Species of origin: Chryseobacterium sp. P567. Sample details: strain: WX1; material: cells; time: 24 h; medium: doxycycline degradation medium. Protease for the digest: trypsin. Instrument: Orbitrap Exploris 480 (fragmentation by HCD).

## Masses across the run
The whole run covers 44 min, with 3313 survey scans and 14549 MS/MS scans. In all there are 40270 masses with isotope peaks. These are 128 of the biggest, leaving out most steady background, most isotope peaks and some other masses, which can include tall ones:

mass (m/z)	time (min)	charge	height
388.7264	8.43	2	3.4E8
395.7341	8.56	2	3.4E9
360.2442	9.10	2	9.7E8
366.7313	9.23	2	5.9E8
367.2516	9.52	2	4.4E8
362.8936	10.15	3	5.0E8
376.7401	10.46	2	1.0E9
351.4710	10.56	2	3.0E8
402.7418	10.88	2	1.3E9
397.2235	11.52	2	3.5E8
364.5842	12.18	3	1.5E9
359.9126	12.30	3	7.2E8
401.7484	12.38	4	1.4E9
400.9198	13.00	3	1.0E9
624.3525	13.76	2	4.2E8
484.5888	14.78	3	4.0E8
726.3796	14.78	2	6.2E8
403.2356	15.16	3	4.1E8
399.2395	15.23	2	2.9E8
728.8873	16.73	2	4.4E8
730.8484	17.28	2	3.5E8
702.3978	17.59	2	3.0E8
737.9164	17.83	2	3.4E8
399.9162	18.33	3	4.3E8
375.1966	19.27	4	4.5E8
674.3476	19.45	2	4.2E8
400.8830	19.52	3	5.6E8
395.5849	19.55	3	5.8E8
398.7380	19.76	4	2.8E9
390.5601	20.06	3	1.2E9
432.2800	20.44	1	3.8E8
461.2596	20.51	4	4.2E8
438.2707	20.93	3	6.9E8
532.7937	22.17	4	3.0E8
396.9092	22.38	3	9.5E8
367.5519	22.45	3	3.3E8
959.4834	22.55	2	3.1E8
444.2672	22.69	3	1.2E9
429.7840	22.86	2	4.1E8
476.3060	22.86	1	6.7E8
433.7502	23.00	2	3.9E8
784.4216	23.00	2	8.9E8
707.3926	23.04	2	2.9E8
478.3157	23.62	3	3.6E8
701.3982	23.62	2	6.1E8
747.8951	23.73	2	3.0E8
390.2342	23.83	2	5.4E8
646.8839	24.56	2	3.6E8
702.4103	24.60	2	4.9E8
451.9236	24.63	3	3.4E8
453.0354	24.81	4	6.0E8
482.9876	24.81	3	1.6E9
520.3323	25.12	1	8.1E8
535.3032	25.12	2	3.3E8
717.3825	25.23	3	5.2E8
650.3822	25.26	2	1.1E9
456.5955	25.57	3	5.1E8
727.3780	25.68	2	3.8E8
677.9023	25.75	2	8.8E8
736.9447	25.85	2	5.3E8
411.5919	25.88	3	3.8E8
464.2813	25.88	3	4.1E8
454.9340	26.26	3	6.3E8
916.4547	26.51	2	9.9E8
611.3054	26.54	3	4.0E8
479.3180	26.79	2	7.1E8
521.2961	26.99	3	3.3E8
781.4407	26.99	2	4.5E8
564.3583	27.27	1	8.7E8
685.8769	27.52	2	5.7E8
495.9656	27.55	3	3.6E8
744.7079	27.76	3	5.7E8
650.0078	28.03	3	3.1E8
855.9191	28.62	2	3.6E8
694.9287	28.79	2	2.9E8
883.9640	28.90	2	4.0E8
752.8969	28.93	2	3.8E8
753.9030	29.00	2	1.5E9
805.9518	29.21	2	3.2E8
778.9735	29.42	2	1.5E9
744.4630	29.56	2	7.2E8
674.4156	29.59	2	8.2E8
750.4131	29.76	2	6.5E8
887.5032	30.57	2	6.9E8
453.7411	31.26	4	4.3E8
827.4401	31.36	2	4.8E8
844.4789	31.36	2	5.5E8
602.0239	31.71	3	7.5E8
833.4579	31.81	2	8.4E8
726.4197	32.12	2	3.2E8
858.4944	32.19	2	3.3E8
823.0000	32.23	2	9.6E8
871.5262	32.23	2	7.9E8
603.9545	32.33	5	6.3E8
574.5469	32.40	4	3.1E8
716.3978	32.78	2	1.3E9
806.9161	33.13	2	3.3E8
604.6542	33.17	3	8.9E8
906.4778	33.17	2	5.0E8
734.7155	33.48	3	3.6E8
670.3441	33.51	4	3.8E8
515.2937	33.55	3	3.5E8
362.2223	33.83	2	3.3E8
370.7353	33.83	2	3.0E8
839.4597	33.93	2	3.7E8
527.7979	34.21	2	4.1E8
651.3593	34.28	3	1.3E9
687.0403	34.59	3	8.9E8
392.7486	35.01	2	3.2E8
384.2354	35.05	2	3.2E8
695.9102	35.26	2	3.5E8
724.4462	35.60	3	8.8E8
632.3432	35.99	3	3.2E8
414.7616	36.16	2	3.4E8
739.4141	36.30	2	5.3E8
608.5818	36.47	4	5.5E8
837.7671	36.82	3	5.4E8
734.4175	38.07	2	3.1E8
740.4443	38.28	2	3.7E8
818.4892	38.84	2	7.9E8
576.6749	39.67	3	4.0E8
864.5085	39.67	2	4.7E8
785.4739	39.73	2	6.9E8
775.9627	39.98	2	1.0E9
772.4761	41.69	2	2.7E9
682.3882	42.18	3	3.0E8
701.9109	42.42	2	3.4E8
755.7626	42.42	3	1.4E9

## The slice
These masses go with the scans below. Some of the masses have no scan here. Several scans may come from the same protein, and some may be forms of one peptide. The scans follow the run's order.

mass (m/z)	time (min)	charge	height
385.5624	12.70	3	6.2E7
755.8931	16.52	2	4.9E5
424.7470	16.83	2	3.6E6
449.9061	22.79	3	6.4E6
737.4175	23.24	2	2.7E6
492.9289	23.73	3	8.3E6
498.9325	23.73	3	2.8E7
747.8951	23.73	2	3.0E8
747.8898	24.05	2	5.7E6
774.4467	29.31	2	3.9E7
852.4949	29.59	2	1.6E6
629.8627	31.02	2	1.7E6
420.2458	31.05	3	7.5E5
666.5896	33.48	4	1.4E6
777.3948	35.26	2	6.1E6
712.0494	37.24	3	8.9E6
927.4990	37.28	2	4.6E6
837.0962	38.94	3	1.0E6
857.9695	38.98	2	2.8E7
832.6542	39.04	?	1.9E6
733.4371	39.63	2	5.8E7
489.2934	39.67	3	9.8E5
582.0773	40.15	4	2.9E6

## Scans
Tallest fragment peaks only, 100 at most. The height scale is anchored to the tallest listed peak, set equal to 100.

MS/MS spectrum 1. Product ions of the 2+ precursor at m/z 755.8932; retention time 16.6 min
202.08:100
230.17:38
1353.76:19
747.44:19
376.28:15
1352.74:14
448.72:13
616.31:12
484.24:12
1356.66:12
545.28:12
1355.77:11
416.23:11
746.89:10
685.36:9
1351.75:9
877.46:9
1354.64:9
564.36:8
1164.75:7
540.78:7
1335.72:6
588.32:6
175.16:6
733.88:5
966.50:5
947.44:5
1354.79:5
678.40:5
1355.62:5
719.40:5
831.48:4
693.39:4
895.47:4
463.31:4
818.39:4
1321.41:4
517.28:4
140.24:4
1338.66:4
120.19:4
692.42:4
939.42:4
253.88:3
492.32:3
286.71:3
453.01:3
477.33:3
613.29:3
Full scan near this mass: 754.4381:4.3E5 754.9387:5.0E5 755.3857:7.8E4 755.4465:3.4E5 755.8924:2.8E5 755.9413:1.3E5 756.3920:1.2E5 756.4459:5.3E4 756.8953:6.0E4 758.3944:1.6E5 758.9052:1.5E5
Fragment matches:
| m/z | ion |
|---|---|
| 376.28 | y1 |
| 477.33 | y2 |
| 564.36 | y3 |
| 693.39 | y4 |
| 895.47 | y5 |
| 966.50 | y6 |
| 416.23 | b2 |
| 545.28 | b3 |
| 616.31 | b4 |
| 818.39 | b5 |
| 947.44 | b6 |
| 877.46 | y5-H2O |
| 517.28 | a3 |
| 588.32 | a4 |
| 746.89 | precursor-H2O++ |
| 230.17 | tag ion |
Top hit: [TMT6plex]-ADEAW[Oxidation]ESTK[TMT6plex] (highly likely)

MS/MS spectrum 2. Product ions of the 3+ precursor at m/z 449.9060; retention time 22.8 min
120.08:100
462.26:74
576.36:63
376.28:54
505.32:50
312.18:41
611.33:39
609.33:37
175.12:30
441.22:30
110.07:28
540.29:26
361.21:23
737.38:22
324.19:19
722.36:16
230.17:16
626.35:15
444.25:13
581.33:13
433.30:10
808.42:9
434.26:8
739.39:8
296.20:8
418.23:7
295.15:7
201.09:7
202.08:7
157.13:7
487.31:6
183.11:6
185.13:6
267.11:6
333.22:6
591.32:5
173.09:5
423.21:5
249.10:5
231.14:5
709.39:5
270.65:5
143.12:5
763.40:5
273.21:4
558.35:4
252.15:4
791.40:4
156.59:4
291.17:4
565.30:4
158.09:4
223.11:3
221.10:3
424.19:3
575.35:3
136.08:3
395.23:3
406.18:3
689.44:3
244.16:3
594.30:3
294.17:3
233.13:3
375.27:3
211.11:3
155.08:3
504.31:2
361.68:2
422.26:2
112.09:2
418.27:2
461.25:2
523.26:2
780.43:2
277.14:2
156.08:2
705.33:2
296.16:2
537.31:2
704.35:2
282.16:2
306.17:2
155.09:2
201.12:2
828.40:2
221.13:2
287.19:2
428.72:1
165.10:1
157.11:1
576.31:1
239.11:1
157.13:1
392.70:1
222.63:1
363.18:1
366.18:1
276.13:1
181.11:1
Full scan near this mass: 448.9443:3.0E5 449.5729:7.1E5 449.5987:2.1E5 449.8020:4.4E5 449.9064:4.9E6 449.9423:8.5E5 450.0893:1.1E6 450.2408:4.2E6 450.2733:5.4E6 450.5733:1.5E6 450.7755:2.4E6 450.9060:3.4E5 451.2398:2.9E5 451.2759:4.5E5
Fragment matches:
| m/z | ion |
|---|---|
| 175.12 | y1 |
| 312.18 | y2 |
| 156.59 | y2++ |
| 441.22 | y3 |
| 540.29 | y4 |
| 270.65 | y4++ |
| 611.33 | y5 |
| 306.17 | y5++ |
| 739.39 | y6 |
| 361.21 | b1 |
| 462.26 | b2 |
| 609.33 | b3 |
| 737.38 | b4 |
| 808.42 | b5 |
| 157.11 | y1-H2O |
| 158.09 | y1-NH3 |
| 294.17 | y2-H2O |
| 295.15 | y2-NH3 |
| 423.21 | y3-H2O |
| 424.19 | y3-NH3 |
| 523.26 | y4-NH3 |
| 594.30 | y5-NH3 |
| 722.36 | y6-NH3 |
| 361.68 | y6-NH3++ |
| 444.25 | b2-H2O |
| 591.32 | b3-H2O |
| 791.40 | b5-NH3 |
| 333.22 | a1 |
| 434.26 | a2 |
| 581.33 | a3 |
| 709.39 | a4 |
| 780.43 | a5 |
| 239.11 | EH-CO internal |
| 249.10 | EH-H2O internal |
| 267.11 | EH internal |
| 276.13 | FQ internal |
| 366.18 | VEH internal |
| 110.07 | H immonium |
| 112.09 | R-NH3 immonium |
| 120.08 | F immonium |
| 230.17 | tag ion |
Top hit: [TMT6plex]-MTFQAVEHR (almost certain)

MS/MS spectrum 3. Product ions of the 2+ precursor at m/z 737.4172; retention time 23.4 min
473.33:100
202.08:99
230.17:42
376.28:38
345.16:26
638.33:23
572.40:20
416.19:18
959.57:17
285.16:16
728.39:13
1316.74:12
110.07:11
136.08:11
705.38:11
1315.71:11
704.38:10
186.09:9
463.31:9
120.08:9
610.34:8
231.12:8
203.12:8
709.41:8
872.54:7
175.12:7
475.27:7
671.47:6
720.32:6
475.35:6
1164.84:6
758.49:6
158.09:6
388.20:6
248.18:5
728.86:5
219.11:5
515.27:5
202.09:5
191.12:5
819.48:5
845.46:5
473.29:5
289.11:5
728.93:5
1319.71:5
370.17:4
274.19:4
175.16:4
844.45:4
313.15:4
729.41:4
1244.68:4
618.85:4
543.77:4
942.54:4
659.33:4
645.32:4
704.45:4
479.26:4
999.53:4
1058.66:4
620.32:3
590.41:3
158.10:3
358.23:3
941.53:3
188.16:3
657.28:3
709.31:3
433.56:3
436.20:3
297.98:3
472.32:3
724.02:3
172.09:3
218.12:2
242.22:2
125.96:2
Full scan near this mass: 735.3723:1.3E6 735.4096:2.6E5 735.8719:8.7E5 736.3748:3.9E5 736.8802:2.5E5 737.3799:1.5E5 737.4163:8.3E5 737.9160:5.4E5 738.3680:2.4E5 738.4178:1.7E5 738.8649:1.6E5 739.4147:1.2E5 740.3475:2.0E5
Fragment matches:
| m/z | ion |
|---|---|
| 376.28 | y1 |
| 473.33 | y2 |
| 572.40 | y3 |
| 671.47 | y4 |
| 758.49 | y5 |
| 872.54 | y6 |
| 959.57 | y7 |
| 231.12 | b2 |
| 345.16 | b3 |
| 416.19 | b4 |
| 515.27 | b5 |
| 942.54 | y7-NH3 |
| 203.12 | a2 |
| 388.20 | a4 |
| 285.16 | VNA internal |
| 289.11 | SNS internal |
| 230.17 | tag ion |
Top hit: MVNAVSNSVVPK[TMT6plex] (almost certain)

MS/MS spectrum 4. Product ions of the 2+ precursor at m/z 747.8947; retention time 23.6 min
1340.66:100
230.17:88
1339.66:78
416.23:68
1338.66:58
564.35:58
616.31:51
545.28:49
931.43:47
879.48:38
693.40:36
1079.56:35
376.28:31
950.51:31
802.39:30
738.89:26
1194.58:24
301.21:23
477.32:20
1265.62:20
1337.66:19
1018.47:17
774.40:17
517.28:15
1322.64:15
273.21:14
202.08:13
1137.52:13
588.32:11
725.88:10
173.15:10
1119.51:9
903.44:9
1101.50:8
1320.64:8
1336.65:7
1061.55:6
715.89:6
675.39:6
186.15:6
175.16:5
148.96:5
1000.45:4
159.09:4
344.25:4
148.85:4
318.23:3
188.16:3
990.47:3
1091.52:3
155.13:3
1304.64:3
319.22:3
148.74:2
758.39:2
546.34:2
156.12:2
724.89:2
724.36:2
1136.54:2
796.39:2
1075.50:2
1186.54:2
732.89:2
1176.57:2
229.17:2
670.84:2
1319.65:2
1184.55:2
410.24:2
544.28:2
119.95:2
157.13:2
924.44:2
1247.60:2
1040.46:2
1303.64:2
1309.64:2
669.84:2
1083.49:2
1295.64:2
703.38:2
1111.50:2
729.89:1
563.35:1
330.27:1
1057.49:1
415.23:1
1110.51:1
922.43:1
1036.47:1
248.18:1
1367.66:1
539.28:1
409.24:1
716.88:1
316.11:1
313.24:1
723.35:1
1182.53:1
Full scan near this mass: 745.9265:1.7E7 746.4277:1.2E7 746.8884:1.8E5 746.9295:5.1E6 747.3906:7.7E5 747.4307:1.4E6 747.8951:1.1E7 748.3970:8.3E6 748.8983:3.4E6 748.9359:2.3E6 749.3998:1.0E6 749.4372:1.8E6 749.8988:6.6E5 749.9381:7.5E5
Compared with scan 1, the neutral mass is about 16.00 Da lighter. The peaks in common include that scan's b2, b3, b4, y1, y2, y3 and y4. Shifted by that mass: scan 1's b5 to 802.39, b6 to 931.43, y5 to 879.48, y6 to 950.51.
Fragment matches:
| m/z | ion |
|---|---|
| 376.28 | y1 |
| 477.32 | y2 |
| 564.35 | y3 |
| 693.40 | y4 |
| 879.48 | y5 |
| 950.51 | y6 |
| 1079.56 | y7 |
| 1194.58 | y8 |
| 301.21 | b1 |
| 416.23 | b2 |
| 545.28 | b3 |
| 616.31 | b4 |
| 802.39 | b5 |
| 931.43 | b6 |
| 1018.47 | b7 |
| 1119.51 | b8 |
| 675.39 | y4-H2O |
| 1061.55 | y7-H2O |
| 1176.57 | y8-H2O |
| 1000.45 | b7-H2O |
| 1101.50 | b8-H2O |
| 273.21 | a1 |
| 517.28 | a3 |
| 588.32 | a4 |
| 774.40 | a5 |
| 903.44 | a6 |
| 990.47 | a7 |
| 1091.52 | a8 |
| 738.89 | precursor-H2O++ |
| 316.11 | DEA internal |
| 159.09 | W immonium |
| 230.17 | tag ion |
Top hit: [TMT6plex]-ADEAWESTK[TMT6plex] (almost certain)

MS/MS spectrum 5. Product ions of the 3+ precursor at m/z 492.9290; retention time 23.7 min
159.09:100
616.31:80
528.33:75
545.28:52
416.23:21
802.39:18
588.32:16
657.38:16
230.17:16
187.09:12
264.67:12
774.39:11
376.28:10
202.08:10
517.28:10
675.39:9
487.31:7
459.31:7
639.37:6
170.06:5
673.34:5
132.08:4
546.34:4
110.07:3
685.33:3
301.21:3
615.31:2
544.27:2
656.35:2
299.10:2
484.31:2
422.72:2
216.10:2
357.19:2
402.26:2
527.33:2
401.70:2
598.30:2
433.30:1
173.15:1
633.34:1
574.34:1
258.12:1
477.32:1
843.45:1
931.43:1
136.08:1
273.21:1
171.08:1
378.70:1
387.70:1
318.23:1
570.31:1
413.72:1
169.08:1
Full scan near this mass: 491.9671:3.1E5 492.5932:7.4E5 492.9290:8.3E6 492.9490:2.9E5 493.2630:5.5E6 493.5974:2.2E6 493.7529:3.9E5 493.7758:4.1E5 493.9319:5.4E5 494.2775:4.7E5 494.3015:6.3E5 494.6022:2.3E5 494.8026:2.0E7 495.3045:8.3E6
Compared with scan 4, the neutral mass is about 18.01 Da lighter. The peaks in common include that scan's b1, b2, b3, b4, b5, b6, y1 and y2. Moved by the same mass: scan 4's y3 to 546.34, y4 to 675.39.
Fragment matches:
| m/z | ion |
|---|---|
| 376.28 | y1 |
| 477.32 | y2 |
| 546.34 | y3 |
| 675.39 | y4 |
| 301.21 | b1 |
| 416.23 | b2 |
| 545.28 | b3 |
| 616.31 | b4 |
| 802.39 | b5 |
| 931.43 | b6 |
| 459.31 | y2-H2O |
| 528.33 | y3-H2O |
| 264.67 | y3-H2O++ |
| 657.38 | y4-H2O |
| 843.45 | y5-H2O |
| 422.72 | y5-NH3++ |
| 598.30 | b4-H2O |
| 273.21 | a1 |
| 517.28 | a3 |
| 588.32 | a4 |
| 774.39 | a5 |
| 171.08 | S[Dehydrated]T internal |
| 258.12 | AW internal |
| 159.09 | W immonium |
| 230.17 | tag ion |
Top hit: [TMT6plex]-ADEAWES[Dehydrated]TK[TMT6plex] (about even); alternatively [TMT6plex]-ADEAWEST[Dehydrated]K[TMT6plex] (less likely)

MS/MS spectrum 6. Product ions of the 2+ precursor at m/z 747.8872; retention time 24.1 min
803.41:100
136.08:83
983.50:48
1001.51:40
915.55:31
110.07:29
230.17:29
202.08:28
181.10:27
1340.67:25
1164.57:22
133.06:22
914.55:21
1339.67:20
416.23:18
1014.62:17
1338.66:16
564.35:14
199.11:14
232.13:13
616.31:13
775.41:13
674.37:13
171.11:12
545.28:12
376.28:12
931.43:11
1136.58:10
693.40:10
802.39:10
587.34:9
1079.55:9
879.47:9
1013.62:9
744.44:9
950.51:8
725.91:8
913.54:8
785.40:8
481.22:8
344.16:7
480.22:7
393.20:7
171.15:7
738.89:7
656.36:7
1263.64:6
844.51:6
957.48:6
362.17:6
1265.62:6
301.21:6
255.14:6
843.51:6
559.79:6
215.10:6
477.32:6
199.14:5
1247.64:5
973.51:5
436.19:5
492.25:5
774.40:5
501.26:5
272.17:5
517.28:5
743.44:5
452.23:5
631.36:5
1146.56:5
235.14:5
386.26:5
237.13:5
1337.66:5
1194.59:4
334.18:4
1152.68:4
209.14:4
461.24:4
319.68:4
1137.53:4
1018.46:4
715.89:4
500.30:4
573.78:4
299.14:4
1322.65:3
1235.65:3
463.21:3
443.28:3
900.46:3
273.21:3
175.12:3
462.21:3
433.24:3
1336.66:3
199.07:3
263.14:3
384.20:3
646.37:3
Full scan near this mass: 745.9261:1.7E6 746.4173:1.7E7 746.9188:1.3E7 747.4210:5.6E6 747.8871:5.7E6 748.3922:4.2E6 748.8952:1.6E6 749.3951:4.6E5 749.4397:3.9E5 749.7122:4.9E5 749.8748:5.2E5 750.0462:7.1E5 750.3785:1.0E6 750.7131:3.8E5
The same precursor as scan 4. Shared peaks include scan 4's y1, y2, y3, y4, y5, y6, y7 and y8.
Fragment matches:
| m/z | ion |
|---|---|
| 376.28 | y1 |
| 477.32 | y2 |
| 564.35 | y3 |
| 693.40 | y4 |
| 879.47 | y5 |
| 950.51 | y6 |
| 1079.55 | y7 |
| 1194.59 | y8 |
| 301.21 | b1 |
| 416.23 | b2 |
| 545.28 | b3 |
| 616.31 | b4 |
| 802.39 | b5 |
| 931.43 | b6 |
| 1018.46 | b7 |
| 273.21 | a1 |
| 517.28 | a3 |
| 774.40 | a5 |
| 738.89 | precursor-H2O++ |
| 230.17 | tag ion |
Top hit: [TMT6plex]-ADEAWESTK[TMT6plex] (highly likely)

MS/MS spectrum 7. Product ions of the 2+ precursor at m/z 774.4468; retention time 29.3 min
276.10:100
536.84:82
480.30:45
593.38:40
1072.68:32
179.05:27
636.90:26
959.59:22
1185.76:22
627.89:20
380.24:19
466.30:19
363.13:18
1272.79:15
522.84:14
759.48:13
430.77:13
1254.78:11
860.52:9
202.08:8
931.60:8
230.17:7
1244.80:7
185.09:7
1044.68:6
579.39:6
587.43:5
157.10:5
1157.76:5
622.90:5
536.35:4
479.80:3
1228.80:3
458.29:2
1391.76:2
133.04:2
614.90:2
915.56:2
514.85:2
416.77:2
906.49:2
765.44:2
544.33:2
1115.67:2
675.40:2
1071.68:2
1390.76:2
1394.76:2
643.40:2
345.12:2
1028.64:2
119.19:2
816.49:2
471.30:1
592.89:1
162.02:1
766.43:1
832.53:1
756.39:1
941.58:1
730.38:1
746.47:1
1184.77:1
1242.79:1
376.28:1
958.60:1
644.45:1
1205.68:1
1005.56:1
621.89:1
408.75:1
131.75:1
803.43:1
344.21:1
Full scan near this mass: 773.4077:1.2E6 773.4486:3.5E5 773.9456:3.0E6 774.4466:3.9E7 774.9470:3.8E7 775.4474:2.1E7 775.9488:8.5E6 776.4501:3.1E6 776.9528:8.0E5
Fragment matches:
| m/z | ion |
|---|---|
| 179.05 | y1 |
| 276.10 | y2 |
| 363.13 | y3 |
| 587.43 | b1 |
| 644.45 | b2 |
| 759.48 | b3 |
| 860.52 | b4 |
| 959.59 | b5 |
| 480.30 | b5++ |
| 1072.68 | b6 |
| 536.84 | b6++ |
| 1185.76 | b7 |
| 593.38 | b7++ |
| 1272.79 | b8 |
| 636.90 | b8++ |
| 345.12 | y3-H2O |
| 941.58 | b5-H2O |
| 471.30 | b5-H2O++ |
| 1254.78 | b8-H2O |
| 627.89 | b8-H2O++ |
| 832.53 | a4 |
| 931.60 | a5 |
| 1044.68 | a6 |
| 1157.76 | a7 |
| 1244.80 | a8 |
| 765.44 | precursor-H2O++ |
| 157.10 | SP-CO internal |
| 185.09 | SP internal |
| 133.04 | C(cam) immonium |
| 230.17 | tag ion |
Top hit: [TMT6plex]-K[TMT6plex]GDTVLLSPC[Carbamidomethyl] (almost certain)

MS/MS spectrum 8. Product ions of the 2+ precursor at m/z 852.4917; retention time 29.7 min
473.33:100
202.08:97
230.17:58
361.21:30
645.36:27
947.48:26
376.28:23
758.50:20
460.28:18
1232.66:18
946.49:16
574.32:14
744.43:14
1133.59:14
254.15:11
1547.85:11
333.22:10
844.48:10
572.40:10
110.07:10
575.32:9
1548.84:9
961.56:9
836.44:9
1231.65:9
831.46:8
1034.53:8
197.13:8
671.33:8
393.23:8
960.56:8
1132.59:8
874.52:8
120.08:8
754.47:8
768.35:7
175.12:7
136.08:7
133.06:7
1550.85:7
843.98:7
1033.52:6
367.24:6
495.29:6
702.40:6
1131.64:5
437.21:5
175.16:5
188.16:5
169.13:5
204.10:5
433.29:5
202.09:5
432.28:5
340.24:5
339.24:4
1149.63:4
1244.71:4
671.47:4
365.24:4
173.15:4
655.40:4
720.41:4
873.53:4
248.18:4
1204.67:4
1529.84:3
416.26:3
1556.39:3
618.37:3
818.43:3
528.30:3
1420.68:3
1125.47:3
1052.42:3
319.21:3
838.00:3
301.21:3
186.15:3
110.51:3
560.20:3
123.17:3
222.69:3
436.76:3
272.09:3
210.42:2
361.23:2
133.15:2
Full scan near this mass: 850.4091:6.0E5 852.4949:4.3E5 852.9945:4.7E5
Against scan 3, this peptide measures about 230.15 Da heavier. Shared peaks include scan 3's y1, y2, y3, y4 and y5.
Fragment matches:
| m/z | ion |
|---|---|
| 376.28 | y1 |
| 473.33 | y2 |
| 572.40 | y3 |
| 671.47 | y4 |
| 758.50 | y5 |
| 873.53 | y6 |
| 960.56 | y7 |
| 1244.71 | y10 |
| 361.21 | b1 |
| 460.28 | b2 |
| 574.32 | b3 |
| 645.36 | b4 |
| 744.43 | b5 |
| 831.46 | b6 |
| 946.49 | b7 |
| 1033.52 | b8 |
| 1132.59 | b9 |
| 1231.65 | b10 |
| 333.22 | a1 |
| 432.28 | a2 |
| 843.98 | precursor-NH3++ |
| 230.17 | tag ion |
| 844.48 | precursor-NH3++ M+1 |
| 961.56 | y7 M+1 |
Top hit: [TMT6plex]-MVNAVSN[Deamidated]SVVPK[TMT6plex] (almost certain)

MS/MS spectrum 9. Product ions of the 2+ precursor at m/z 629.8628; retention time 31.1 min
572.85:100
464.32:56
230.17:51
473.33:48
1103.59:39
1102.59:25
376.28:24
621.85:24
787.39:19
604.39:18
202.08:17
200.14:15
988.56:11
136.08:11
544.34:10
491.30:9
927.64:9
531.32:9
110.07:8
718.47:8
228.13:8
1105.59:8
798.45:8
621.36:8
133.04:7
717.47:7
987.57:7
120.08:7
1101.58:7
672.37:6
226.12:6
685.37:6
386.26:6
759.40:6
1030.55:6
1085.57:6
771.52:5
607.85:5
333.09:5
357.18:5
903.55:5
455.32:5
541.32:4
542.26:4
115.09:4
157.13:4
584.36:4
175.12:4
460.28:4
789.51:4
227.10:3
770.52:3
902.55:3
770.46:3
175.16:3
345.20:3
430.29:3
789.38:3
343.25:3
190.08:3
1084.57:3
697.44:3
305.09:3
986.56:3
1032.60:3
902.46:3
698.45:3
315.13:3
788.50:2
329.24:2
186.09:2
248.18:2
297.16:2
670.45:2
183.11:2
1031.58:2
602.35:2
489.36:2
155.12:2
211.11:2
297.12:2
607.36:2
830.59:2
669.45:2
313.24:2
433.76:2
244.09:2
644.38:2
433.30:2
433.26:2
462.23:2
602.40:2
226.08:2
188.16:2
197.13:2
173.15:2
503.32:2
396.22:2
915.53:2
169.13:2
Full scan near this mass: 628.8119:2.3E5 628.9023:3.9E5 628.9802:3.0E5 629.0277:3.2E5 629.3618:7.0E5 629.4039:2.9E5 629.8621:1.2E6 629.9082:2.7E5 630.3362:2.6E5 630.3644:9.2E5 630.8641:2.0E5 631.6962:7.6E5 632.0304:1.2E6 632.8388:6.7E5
Fragment matches:
| m/z | ion |
|---|---|
| 376.28 | y1 |
| 491.30 | y2 |
| 604.39 | y3 |
| 717.47 | y4 |
| 788.50 | y5 |
| 902.55 | y6 |
| 1031.58 | y7 |
| 228.13 | b2 |
| 357.18 | b3 |
| 542.26 | b5 |
| 211.11 | b2-NH3 |
| 200.14 | a2 |
| 297.12 | ENA-H2O internal |
| 315.13 | ENA internal |
| 230.17 | tag ion |
Top hit: NLENAILDK[TMT6plex] (highly likely)

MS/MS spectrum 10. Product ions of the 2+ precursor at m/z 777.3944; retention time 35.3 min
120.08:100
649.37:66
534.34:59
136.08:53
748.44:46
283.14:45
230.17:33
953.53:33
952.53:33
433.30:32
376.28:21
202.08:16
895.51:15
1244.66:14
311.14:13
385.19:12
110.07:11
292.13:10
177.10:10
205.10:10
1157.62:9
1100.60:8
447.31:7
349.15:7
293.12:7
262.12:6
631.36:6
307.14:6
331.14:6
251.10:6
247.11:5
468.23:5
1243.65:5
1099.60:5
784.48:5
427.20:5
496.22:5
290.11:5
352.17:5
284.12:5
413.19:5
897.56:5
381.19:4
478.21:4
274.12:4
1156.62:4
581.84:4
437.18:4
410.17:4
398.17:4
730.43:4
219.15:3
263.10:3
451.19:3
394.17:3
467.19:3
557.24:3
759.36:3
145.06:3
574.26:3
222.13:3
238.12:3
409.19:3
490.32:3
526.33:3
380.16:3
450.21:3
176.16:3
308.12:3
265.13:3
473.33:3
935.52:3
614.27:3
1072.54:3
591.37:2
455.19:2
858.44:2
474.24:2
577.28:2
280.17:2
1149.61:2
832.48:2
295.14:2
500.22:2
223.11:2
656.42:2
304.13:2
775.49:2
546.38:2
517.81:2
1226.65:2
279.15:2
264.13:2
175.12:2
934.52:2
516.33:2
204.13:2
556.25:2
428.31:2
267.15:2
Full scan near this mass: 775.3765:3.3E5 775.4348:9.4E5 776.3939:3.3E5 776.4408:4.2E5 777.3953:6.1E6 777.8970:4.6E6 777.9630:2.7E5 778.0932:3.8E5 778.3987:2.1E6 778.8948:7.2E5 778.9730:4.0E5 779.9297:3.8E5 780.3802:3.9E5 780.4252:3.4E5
Fragment matches:
| m/z | ion |
|---|---|
| 376.28 | y1 |
| 433.30 | y2 |
| 534.34 | y3 |
| 649.37 | y4 |
| 748.44 | y5 |
| 895.51 | y6 |
| 952.53 | y7 |
| 1099.60 | y8 |
| 1156.62 | y9 |
| 1243.65 | y10 |
| 311.14 | b2 |
| 398.17 | b3 |
| 455.19 | b4 |
| 516.33 | y3-H2O |
| 631.36 | y4-H2O |
| 730.43 | y5-H2O |
| 934.52 | y7-H2O |
| 380.16 | b3-H2O |
| 437.18 | b4-H2O |
| 283.14 | a2 |
| 427.20 | a4 |
| 145.06 | SG internal |
| 177.10 | GF-CO internal |
| 205.10 | GF internal |
| 223.11 | YS-CO internal |
| 251.10 | YS internal |
| 262.12 | GFG internal |
| 274.12 | SGF-H2O internal |
| 290.11 | YSG-H2O internal |
| 292.13 | SGF internal |
| 308.12 | YSG internal |
| 349.15 | SGFG internal |
| 352.17 | FGF internal |
| 409.19 | GFGF internal |
| 120.08 | F immonium |
| 136.08 | Y immonium |
| 230.17 | tag ion |
| 953.53 | y7 M+1 |
Top hit: FYSGFGFVDTGK[TMT6plex] (almost certain)

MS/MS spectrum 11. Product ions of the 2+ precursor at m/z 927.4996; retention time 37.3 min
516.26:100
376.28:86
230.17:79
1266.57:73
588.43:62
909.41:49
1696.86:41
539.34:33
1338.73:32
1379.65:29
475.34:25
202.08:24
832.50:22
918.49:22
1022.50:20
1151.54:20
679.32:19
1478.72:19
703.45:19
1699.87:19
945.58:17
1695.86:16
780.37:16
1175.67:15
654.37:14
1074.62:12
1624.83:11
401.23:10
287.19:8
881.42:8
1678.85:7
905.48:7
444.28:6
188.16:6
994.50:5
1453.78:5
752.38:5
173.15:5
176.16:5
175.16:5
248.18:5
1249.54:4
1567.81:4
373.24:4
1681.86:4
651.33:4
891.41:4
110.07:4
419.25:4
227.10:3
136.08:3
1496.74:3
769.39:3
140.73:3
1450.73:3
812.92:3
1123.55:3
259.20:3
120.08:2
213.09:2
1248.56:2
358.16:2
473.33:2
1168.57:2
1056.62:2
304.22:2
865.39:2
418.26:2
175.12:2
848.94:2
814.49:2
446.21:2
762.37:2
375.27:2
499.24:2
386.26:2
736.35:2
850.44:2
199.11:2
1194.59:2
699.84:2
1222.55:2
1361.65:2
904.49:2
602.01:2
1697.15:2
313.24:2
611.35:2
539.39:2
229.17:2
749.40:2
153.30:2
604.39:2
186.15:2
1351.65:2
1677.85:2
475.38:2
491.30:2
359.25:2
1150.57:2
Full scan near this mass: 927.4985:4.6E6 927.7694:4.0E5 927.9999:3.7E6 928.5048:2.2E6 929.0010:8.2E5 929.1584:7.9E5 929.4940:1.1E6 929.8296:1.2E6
Fragment matches:
| m/z | ion |
|---|---|
| 376.28 | y1 |
| 475.34 | y2 |
| 588.43 | y3 |
| 703.45 | y4 |
| 832.50 | y5 |
| 945.58 | y6 |
| 1074.62 | y7 |
| 1175.67 | y8 |
| 1338.73 | y9 |
| 1567.81 | y11 |
| 287.19 | b1 |
| 401.23 | b2 |
| 516.26 | b3 |
| 679.32 | b4 |
| 780.37 | b5 |
| 909.41 | b6 |
| 1022.50 | b7 |
| 1151.54 | b8 |
| 1266.57 | b9 |
| 1379.65 | b10 |
| 1478.72 | b11 |
| 359.25 | y1-NH3 |
| 814.49 | y5-H2O |
| 1056.62 | y7-H2O |
| 499.24 | b3-NH3 |
| 891.41 | b6-H2O |
| 1248.56 | b9-H2O |
| 1249.54 | b9-NH3 |
| 259.20 | a1 |
| 373.24 | a2 |
| 651.33 | a4 |
| 752.38 | a5 |
| 881.42 | a6 |
| 994.50 | a7 |
| 1123.55 | a8 |
| 1351.65 | a10 |
| 1450.73 | a11 |
| 918.49 | precursor-H2O++ |
| 358.16 | IED internal |
| 136.08 | Y immonium |
| 230.17 | tag ion |
Top hit: [TMT6plex]-GNDYTEIEDLVK[TMT6plex] (almost certain)

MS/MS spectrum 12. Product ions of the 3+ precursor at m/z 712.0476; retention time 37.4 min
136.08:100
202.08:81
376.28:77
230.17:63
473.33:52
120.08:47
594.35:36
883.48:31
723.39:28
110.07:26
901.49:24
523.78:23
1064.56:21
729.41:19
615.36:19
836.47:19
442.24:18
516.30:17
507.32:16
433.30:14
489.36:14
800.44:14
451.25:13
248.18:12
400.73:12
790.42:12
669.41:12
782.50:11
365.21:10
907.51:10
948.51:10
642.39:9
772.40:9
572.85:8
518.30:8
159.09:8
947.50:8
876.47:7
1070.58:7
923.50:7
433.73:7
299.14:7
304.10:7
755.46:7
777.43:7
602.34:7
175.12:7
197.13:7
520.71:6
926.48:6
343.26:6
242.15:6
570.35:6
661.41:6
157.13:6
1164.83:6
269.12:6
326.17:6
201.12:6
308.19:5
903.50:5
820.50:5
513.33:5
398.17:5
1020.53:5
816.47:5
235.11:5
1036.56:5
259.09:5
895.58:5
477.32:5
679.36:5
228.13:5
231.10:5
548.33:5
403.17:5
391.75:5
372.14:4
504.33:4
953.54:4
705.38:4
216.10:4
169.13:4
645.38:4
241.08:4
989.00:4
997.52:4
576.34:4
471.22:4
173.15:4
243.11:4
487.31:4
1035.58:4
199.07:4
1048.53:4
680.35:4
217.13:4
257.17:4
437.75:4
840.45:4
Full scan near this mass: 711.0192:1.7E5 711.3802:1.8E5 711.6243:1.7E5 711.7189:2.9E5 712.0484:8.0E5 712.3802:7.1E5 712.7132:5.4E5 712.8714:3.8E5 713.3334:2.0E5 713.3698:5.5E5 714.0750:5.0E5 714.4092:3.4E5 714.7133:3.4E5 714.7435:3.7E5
Fragment matches:
| m/z | ion |
|---|---|
| 376.28 | y1 |
| 507.32 | y2 |
| 594.35 | y3 |
| 723.39 | y4 |
| 836.47 | y5 |
| 907.51 | y6 |
| 1070.58 | y7 |
| 516.30 | b3 |
| 615.36 | b4 |
| 729.41 | b5 |
| 800.44 | b6 |
| 901.49 | b7 |
| 1064.56 | b8 |
| 576.34 | y3-H2O |
| 705.38 | y4-H2O |
| 883.48 | b7-H2O |
| 1036.56 | a8 |
| 398.17 | YYA internal |
| 136.08 | Y immonium |
| 230.17 | tag ion |
Top hit: [TMT6plex]-ATNVNATYYALESMK[TMT6plex] (almost certain)

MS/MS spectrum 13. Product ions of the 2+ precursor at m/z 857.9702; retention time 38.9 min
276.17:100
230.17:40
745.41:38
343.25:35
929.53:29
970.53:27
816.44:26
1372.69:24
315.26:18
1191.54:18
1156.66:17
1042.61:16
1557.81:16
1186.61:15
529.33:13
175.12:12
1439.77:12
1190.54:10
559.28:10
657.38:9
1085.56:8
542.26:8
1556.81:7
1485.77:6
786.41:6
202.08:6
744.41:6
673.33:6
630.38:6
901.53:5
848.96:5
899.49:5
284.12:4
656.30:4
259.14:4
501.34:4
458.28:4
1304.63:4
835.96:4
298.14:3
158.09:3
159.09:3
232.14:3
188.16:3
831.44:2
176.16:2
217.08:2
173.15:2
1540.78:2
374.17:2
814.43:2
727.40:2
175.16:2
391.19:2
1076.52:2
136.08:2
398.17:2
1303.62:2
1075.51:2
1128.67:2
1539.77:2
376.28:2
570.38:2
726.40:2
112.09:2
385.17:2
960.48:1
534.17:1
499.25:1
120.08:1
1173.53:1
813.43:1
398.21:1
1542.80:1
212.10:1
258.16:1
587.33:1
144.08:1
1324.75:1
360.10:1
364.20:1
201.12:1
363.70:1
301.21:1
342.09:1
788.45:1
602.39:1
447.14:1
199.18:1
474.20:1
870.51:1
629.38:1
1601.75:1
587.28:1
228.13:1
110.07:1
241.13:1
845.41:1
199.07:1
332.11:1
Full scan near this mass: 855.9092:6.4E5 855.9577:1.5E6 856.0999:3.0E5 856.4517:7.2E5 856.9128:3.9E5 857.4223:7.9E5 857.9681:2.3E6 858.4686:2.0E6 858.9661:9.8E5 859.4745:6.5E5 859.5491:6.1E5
Fragment matches:
| m/z | ion |
|---|---|
| 175.12 | y1 |
| 276.17 | y2 |
| 391.19 | y3 |
| 559.28 | y5 |
| 673.33 | y6 |
| 786.41 | y7 |
| 899.49 | y8 |
| 970.53 | y9 |
| 1085.56 | y10 |
| 1186.61 | y11 |
| 1372.69 | y12 |
| 343.25 | b1 |
| 529.33 | b2 |
| 630.38 | b3 |
| 745.41 | b4 |
| 816.44 | b5 |
| 929.53 | b6 |
| 1042.61 | b7 |
| 1156.66 | b8 |
| 1324.75 | b10 |
| 1439.77 | b11 |
| 158.09 | y1-NH3 |
| 258.16 | y2-H2O |
| 259.14 | y2-NH3 |
| 374.17 | y3-NH3 |
| 542.26 | y5-NH3 |
| 656.30 | y6-NH3 |
| 727.40 | b4-H2O |
| 315.26 | a1 |
| 501.34 | a2 |
| 602.39 | a3 |
| 788.45 | a5 |
| 901.53 | a6 |
| 848.96 | precursor-H2O++ |
| 199.07 | TD-H2O internal |
| 212.10 | NP internal |
| 217.08 | TD internal |
| 228.13 | IN internal |
| 284.12 | PAD internal |
| 385.17 | PADT internal |
| 398.17 | NPAD internal |
| 474.20 | WTDA internal |
| 112.09 | R-NH3 immonium |
| 159.09 | W immonium |
| 230.17 | tag ion |
Top hit: [TMT6plex]-LWTDAIINPADTR (almost certain)

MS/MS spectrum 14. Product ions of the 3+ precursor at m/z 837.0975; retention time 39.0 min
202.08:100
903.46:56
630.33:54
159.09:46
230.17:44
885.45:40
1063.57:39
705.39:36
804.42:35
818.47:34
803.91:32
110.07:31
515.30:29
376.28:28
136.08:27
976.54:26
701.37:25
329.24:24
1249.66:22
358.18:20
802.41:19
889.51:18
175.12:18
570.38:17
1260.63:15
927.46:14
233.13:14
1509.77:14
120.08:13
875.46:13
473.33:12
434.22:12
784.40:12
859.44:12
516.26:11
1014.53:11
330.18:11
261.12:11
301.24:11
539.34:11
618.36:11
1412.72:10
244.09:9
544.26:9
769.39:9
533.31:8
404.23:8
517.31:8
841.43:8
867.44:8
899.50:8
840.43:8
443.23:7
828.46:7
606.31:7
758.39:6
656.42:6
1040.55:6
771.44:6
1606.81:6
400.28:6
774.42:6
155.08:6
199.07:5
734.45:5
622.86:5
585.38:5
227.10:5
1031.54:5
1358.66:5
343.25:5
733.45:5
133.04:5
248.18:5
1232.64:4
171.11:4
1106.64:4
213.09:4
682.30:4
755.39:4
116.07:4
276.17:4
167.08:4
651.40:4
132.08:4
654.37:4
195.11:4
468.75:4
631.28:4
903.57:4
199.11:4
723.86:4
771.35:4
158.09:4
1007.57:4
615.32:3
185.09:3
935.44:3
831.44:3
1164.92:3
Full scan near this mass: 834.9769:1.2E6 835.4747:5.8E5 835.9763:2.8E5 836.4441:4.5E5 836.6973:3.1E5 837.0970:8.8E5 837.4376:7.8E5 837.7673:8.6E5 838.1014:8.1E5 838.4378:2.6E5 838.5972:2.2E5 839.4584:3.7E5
Fragment matches:
| m/z | ion |
|---|---|
| 175.12 | y1 |
| 276.17 | y2 |
| 404.23 | y3 |
| 517.31 | y4 |
| 618.36 | y5 |
| 705.39 | y6 |
| 818.47 | y7 |
| 889.51 | y8 |
| 976.54 | y9 |
| 1063.57 | y10 |
| 1249.66 | y11 |
| 1412.72 | y12 |
| 1509.77 | y13 |
| 755.39 | y13++ |
| 1606.81 | y14 |
| 803.91 | y14++ |
| 329.24 | b1 |
| 400.28 | b2 |
| 515.30 | b3 |
| 630.33 | b4 |
| 701.37 | b5 |
| 802.41 | b6 |
| 903.46 | b7 |
| 1260.63 | b10 |
| 158.09 | y1-NH3 |
| 784.40 | b6-H2O |
| 885.45 | b7-H2O |
| 301.24 | a1 |
| 774.42 | a6 |
| 875.46 | a7 |
| 1232.64 | a10 |
| 171.11 | TP-CO internal |
| 195.11 | PP internal |
| 199.11 | TP internal |
| 233.13 | PY-CO internal |
| 261.12 | PY internal |
| 358.18 | PPY internal |
| 544.26 | PPYW internal |
| 136.08 | Y immonium |
| 159.09 | W immonium |
| 230.17 | tag ion |
| 804.42 | y14++ M+1 |
Top hit: [TMT6plex]-VADN[Deamidated]ATTPPYWSSAISTLQTR (almost certain)

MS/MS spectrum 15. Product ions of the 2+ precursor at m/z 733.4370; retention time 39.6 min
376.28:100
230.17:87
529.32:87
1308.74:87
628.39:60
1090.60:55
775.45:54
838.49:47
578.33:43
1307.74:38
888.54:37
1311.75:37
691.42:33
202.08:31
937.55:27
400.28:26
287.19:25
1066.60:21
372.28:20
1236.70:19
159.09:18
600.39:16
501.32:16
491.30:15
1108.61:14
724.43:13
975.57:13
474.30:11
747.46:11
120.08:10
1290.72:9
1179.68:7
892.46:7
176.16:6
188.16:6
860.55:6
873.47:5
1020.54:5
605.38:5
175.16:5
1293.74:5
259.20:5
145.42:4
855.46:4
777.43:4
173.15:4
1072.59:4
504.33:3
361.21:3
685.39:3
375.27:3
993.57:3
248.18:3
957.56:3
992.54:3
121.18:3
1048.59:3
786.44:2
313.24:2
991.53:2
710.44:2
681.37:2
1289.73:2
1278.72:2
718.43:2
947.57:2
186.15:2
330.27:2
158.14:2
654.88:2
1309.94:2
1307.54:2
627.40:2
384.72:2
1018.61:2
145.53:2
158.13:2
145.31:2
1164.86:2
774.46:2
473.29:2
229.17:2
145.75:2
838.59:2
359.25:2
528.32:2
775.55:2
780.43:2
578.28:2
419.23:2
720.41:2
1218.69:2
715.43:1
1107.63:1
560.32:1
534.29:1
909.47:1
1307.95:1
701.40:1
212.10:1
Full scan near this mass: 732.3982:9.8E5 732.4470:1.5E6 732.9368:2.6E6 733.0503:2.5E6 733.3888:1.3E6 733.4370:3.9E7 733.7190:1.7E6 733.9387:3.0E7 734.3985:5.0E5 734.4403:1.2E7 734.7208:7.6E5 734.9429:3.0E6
Fragment matches:
| m/z | ion |
|---|---|
| 376.28 | y1 |
| 491.30 | y2 |
| 578.33 | y3 |
| 691.42 | y4 |
| 838.49 | y5 |
| 937.55 | y6 |
| 1066.60 | y7 |
| 1179.68 | y8 |
| 287.19 | b1 |
| 400.28 | b2 |
| 529.32 | b3 |
| 628.39 | b4 |
| 775.45 | b5 |
| 888.54 | b6 |
| 975.57 | b7 |
| 1090.60 | b8 |
| 359.25 | y1-NH3 |
| 473.29 | y2-H2O |
| 560.32 | y3-H2O |
| 1048.59 | y7-H2O |
| 957.56 | b7-H2O |
| 1072.59 | b8-H2O |
| 259.20 | a1 |
| 372.28 | a2 |
| 501.32 | a3 |
| 600.39 | a4 |
| 747.46 | a5 |
| 860.55 | a6 |
| 724.43 | precursor-H2O++ |
| 120.08 | F immonium |
| 230.17 | tag ion |
Top hit: [TMT6plex]-GLEVFLSDK[TMT6plex] (almost certain)
Probable co-eluting peptide: [TMT6plex]-MLPNTSFWVDGDTQK[TMT6plex], 3+, precursor 733.05. Ions: b2 474.30, y2 504.33, y3 605.38, b4 685.39, y4 720.41, y5 777.43, b5 786.44, b6 873.47, y6 892.46, y7 991.53, b7 1020.54

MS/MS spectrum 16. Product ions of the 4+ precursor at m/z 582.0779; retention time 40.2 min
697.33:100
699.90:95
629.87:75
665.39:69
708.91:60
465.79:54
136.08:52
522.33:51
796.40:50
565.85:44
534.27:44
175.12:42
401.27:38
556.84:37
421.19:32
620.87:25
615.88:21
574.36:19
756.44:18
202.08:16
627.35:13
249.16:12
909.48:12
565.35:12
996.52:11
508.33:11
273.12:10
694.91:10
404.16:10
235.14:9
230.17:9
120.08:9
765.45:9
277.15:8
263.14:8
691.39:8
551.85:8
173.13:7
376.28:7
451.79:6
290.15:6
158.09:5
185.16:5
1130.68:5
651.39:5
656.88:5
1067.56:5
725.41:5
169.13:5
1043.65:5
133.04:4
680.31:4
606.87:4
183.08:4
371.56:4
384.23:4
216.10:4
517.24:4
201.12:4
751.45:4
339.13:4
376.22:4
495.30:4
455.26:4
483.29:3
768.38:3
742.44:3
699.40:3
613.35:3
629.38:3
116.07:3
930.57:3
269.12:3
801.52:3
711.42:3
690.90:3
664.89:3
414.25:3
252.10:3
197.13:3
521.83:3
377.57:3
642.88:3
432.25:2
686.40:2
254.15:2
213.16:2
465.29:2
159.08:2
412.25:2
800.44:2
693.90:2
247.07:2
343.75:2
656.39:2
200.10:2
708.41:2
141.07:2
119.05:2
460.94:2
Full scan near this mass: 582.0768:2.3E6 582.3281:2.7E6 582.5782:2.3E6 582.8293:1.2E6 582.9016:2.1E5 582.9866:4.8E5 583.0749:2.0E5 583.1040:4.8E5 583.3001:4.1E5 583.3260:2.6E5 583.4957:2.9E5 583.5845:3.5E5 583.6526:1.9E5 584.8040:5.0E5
Fragment matches:
| m/z | ion |
|---|---|
| 175.12 | y1 |
| 290.15 | y2 |
| 421.19 | y3 |
| 534.27 | y4 |
| 697.33 | y5 |
| 796.40 | y6 |
| 909.48 | y7 |
| 996.52 | y8 |
| 1067.56 | y9 |
| 343.75 | b2++ |
| 801.52 | b3 |
| 401.27 | b3++ |
| 930.57 | b4 |
| 465.79 | b4++ |
| 1043.65 | b5 |
| 522.33 | b5++ |
| 1130.68 | b6 |
| 565.85 | b6++ |
| 629.87 | b7++ |
| 665.39 | b8++ |
| 708.91 | b9++ |
| 765.45 | b10++ |
| 158.09 | y1-NH3 |
| 273.12 | y2-NH3 |
| 404.16 | y3-NH3 |
| 517.24 | y4-NH3 |
| 680.31 | y5-NH3 |
| 556.84 | b6-H2O++ |
| 620.87 | b7-H2O++ |
| 656.39 | b8-H2O++ |
| 656.88 | b8-NH3++ |
| 699.90 | b9-H2O++ |
| 756.44 | b10-H2O++ |
| 141.07 | AS-H2O internal |
| 159.08 | AS internal |
| 173.13 | LS-CO internal |
| 185.16 | LV-CO internal |
| 200.10 | QA internal |
| 201.12 | LS internal |
| 213.16 | LV internal |
| 216.10 | SQ internal |
| 235.14 | VY-CO internal |
| 247.07 | MD internal |
| 249.16 | YL-CO internal |
| 263.14 | VY internal |
| 277.15 | YL internal |
| 376.22 | LVY internal |
| 136.08 | Y immonium |
| 230.17 | tag ion |
Top hit: [TMT6plex]-K[TMT6plex]VDELSQASLVYLMDR (almost certain)

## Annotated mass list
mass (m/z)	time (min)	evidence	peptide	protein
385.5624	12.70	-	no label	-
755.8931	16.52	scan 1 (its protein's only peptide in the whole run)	[TMT6plex]-ADEAW[Oxidation]ESTK[TMT6plex]	Uncharacterized protein (A0A411DN42) (rests on one peptide)
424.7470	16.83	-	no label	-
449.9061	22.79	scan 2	[TMT6plex]-MTFQAVEHR	murD
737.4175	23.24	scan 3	MVNAVSNSVVPK[TMT6plex]	Acyl-CoA carboxylase subunit beta (A0A411DPF5)
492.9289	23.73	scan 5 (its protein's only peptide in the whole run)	[TMT6plex]-ADEAWES[Dehydrated]TK[TMT6plex] (site uncertain)	Uncharacterized protein (A0A411DN42) (rests on one peptide)
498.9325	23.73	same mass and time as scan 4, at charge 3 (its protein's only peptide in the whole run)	[TMT6plex]-ADEAWESTK[TMT6plex]	Uncharacterized protein (A0A411DN42) (rests on one peptide)
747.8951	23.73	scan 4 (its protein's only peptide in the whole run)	[TMT6plex]-ADEAWESTK[TMT6plex]	Uncharacterized protein (A0A411DN42) (rests on one peptide)
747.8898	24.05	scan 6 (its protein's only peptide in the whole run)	[TMT6plex]-ADEAWESTK[TMT6plex]	Uncharacterized protein (A0A411DN42) (rests on one peptide)
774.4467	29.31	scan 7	[TMT6plex]-K[TMT6plex]GDTVLLSPC[Carbamidomethyl]	murD
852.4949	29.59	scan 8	[TMT6plex]-MVNAVSN[Deamidated]SVVPK[TMT6plex]	Acyl-CoA carboxylase subunit beta (A0A411DPF5)
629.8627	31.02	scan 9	NLENAILDK[TMT6plex]	Tetratricopeptide repeat protein (A0A411DJ16)
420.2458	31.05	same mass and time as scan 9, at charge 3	NLENAILDK[TMT6plex]	Tetratricopeptide repeat protein (A0A411DJ16)
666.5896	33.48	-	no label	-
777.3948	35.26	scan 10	FYSGFGFVDTGK[TMT6plex]	GNAT family N-acetyltransferase (A0A411DSB5)
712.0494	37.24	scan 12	[TMT6plex]-ATNVNATYYALESMK[TMT6plex]	murD
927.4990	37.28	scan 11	[TMT6plex]-GNDYTEIEDLVK[TMT6plex]	murD
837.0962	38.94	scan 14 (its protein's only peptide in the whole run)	[TMT6plex]-VADN[Deamidated]ATTPPYWSSAISTLQTR	PorT family protein (A0A411DLV0) (rests on one peptide)
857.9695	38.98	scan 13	[TMT6plex]-LWTDAIINPADTR	Acyl-CoA carboxylase subunit beta (A0A411DPF5)
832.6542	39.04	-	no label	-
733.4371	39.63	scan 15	[TMT6plex]-GLEVFLSDK[TMT6plex]	murD
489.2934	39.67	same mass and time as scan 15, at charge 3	[TMT6plex]-GLEVFLSDK[TMT6plex]	murD
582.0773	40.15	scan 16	[TMT6plex]-K[TMT6plex]VDELSQASLVYLMDR	LysM peptidoglycan-binding domain-containing protein (A0A411DU55)

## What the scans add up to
- Scans 2, 7, 11, 12 and 15: 5 peptides of UDP-N-acetylmuramoylalanine--D-glutamate ligase (murD, A0A411DSA5, Chryseobacterium indologenes). These scans cover residues 23-31, 299-307, 325-339, 352-363 and 409-418 of its 445 residues.
- Scans 3, 8 and 13: 2 peptides of Acyl-CoA carboxylase subunit beta (EU348_13850, A0A411DPF5, Chryseobacterium indologenes). These scans cover residues 403-414 and 504-516 of its 542 residues.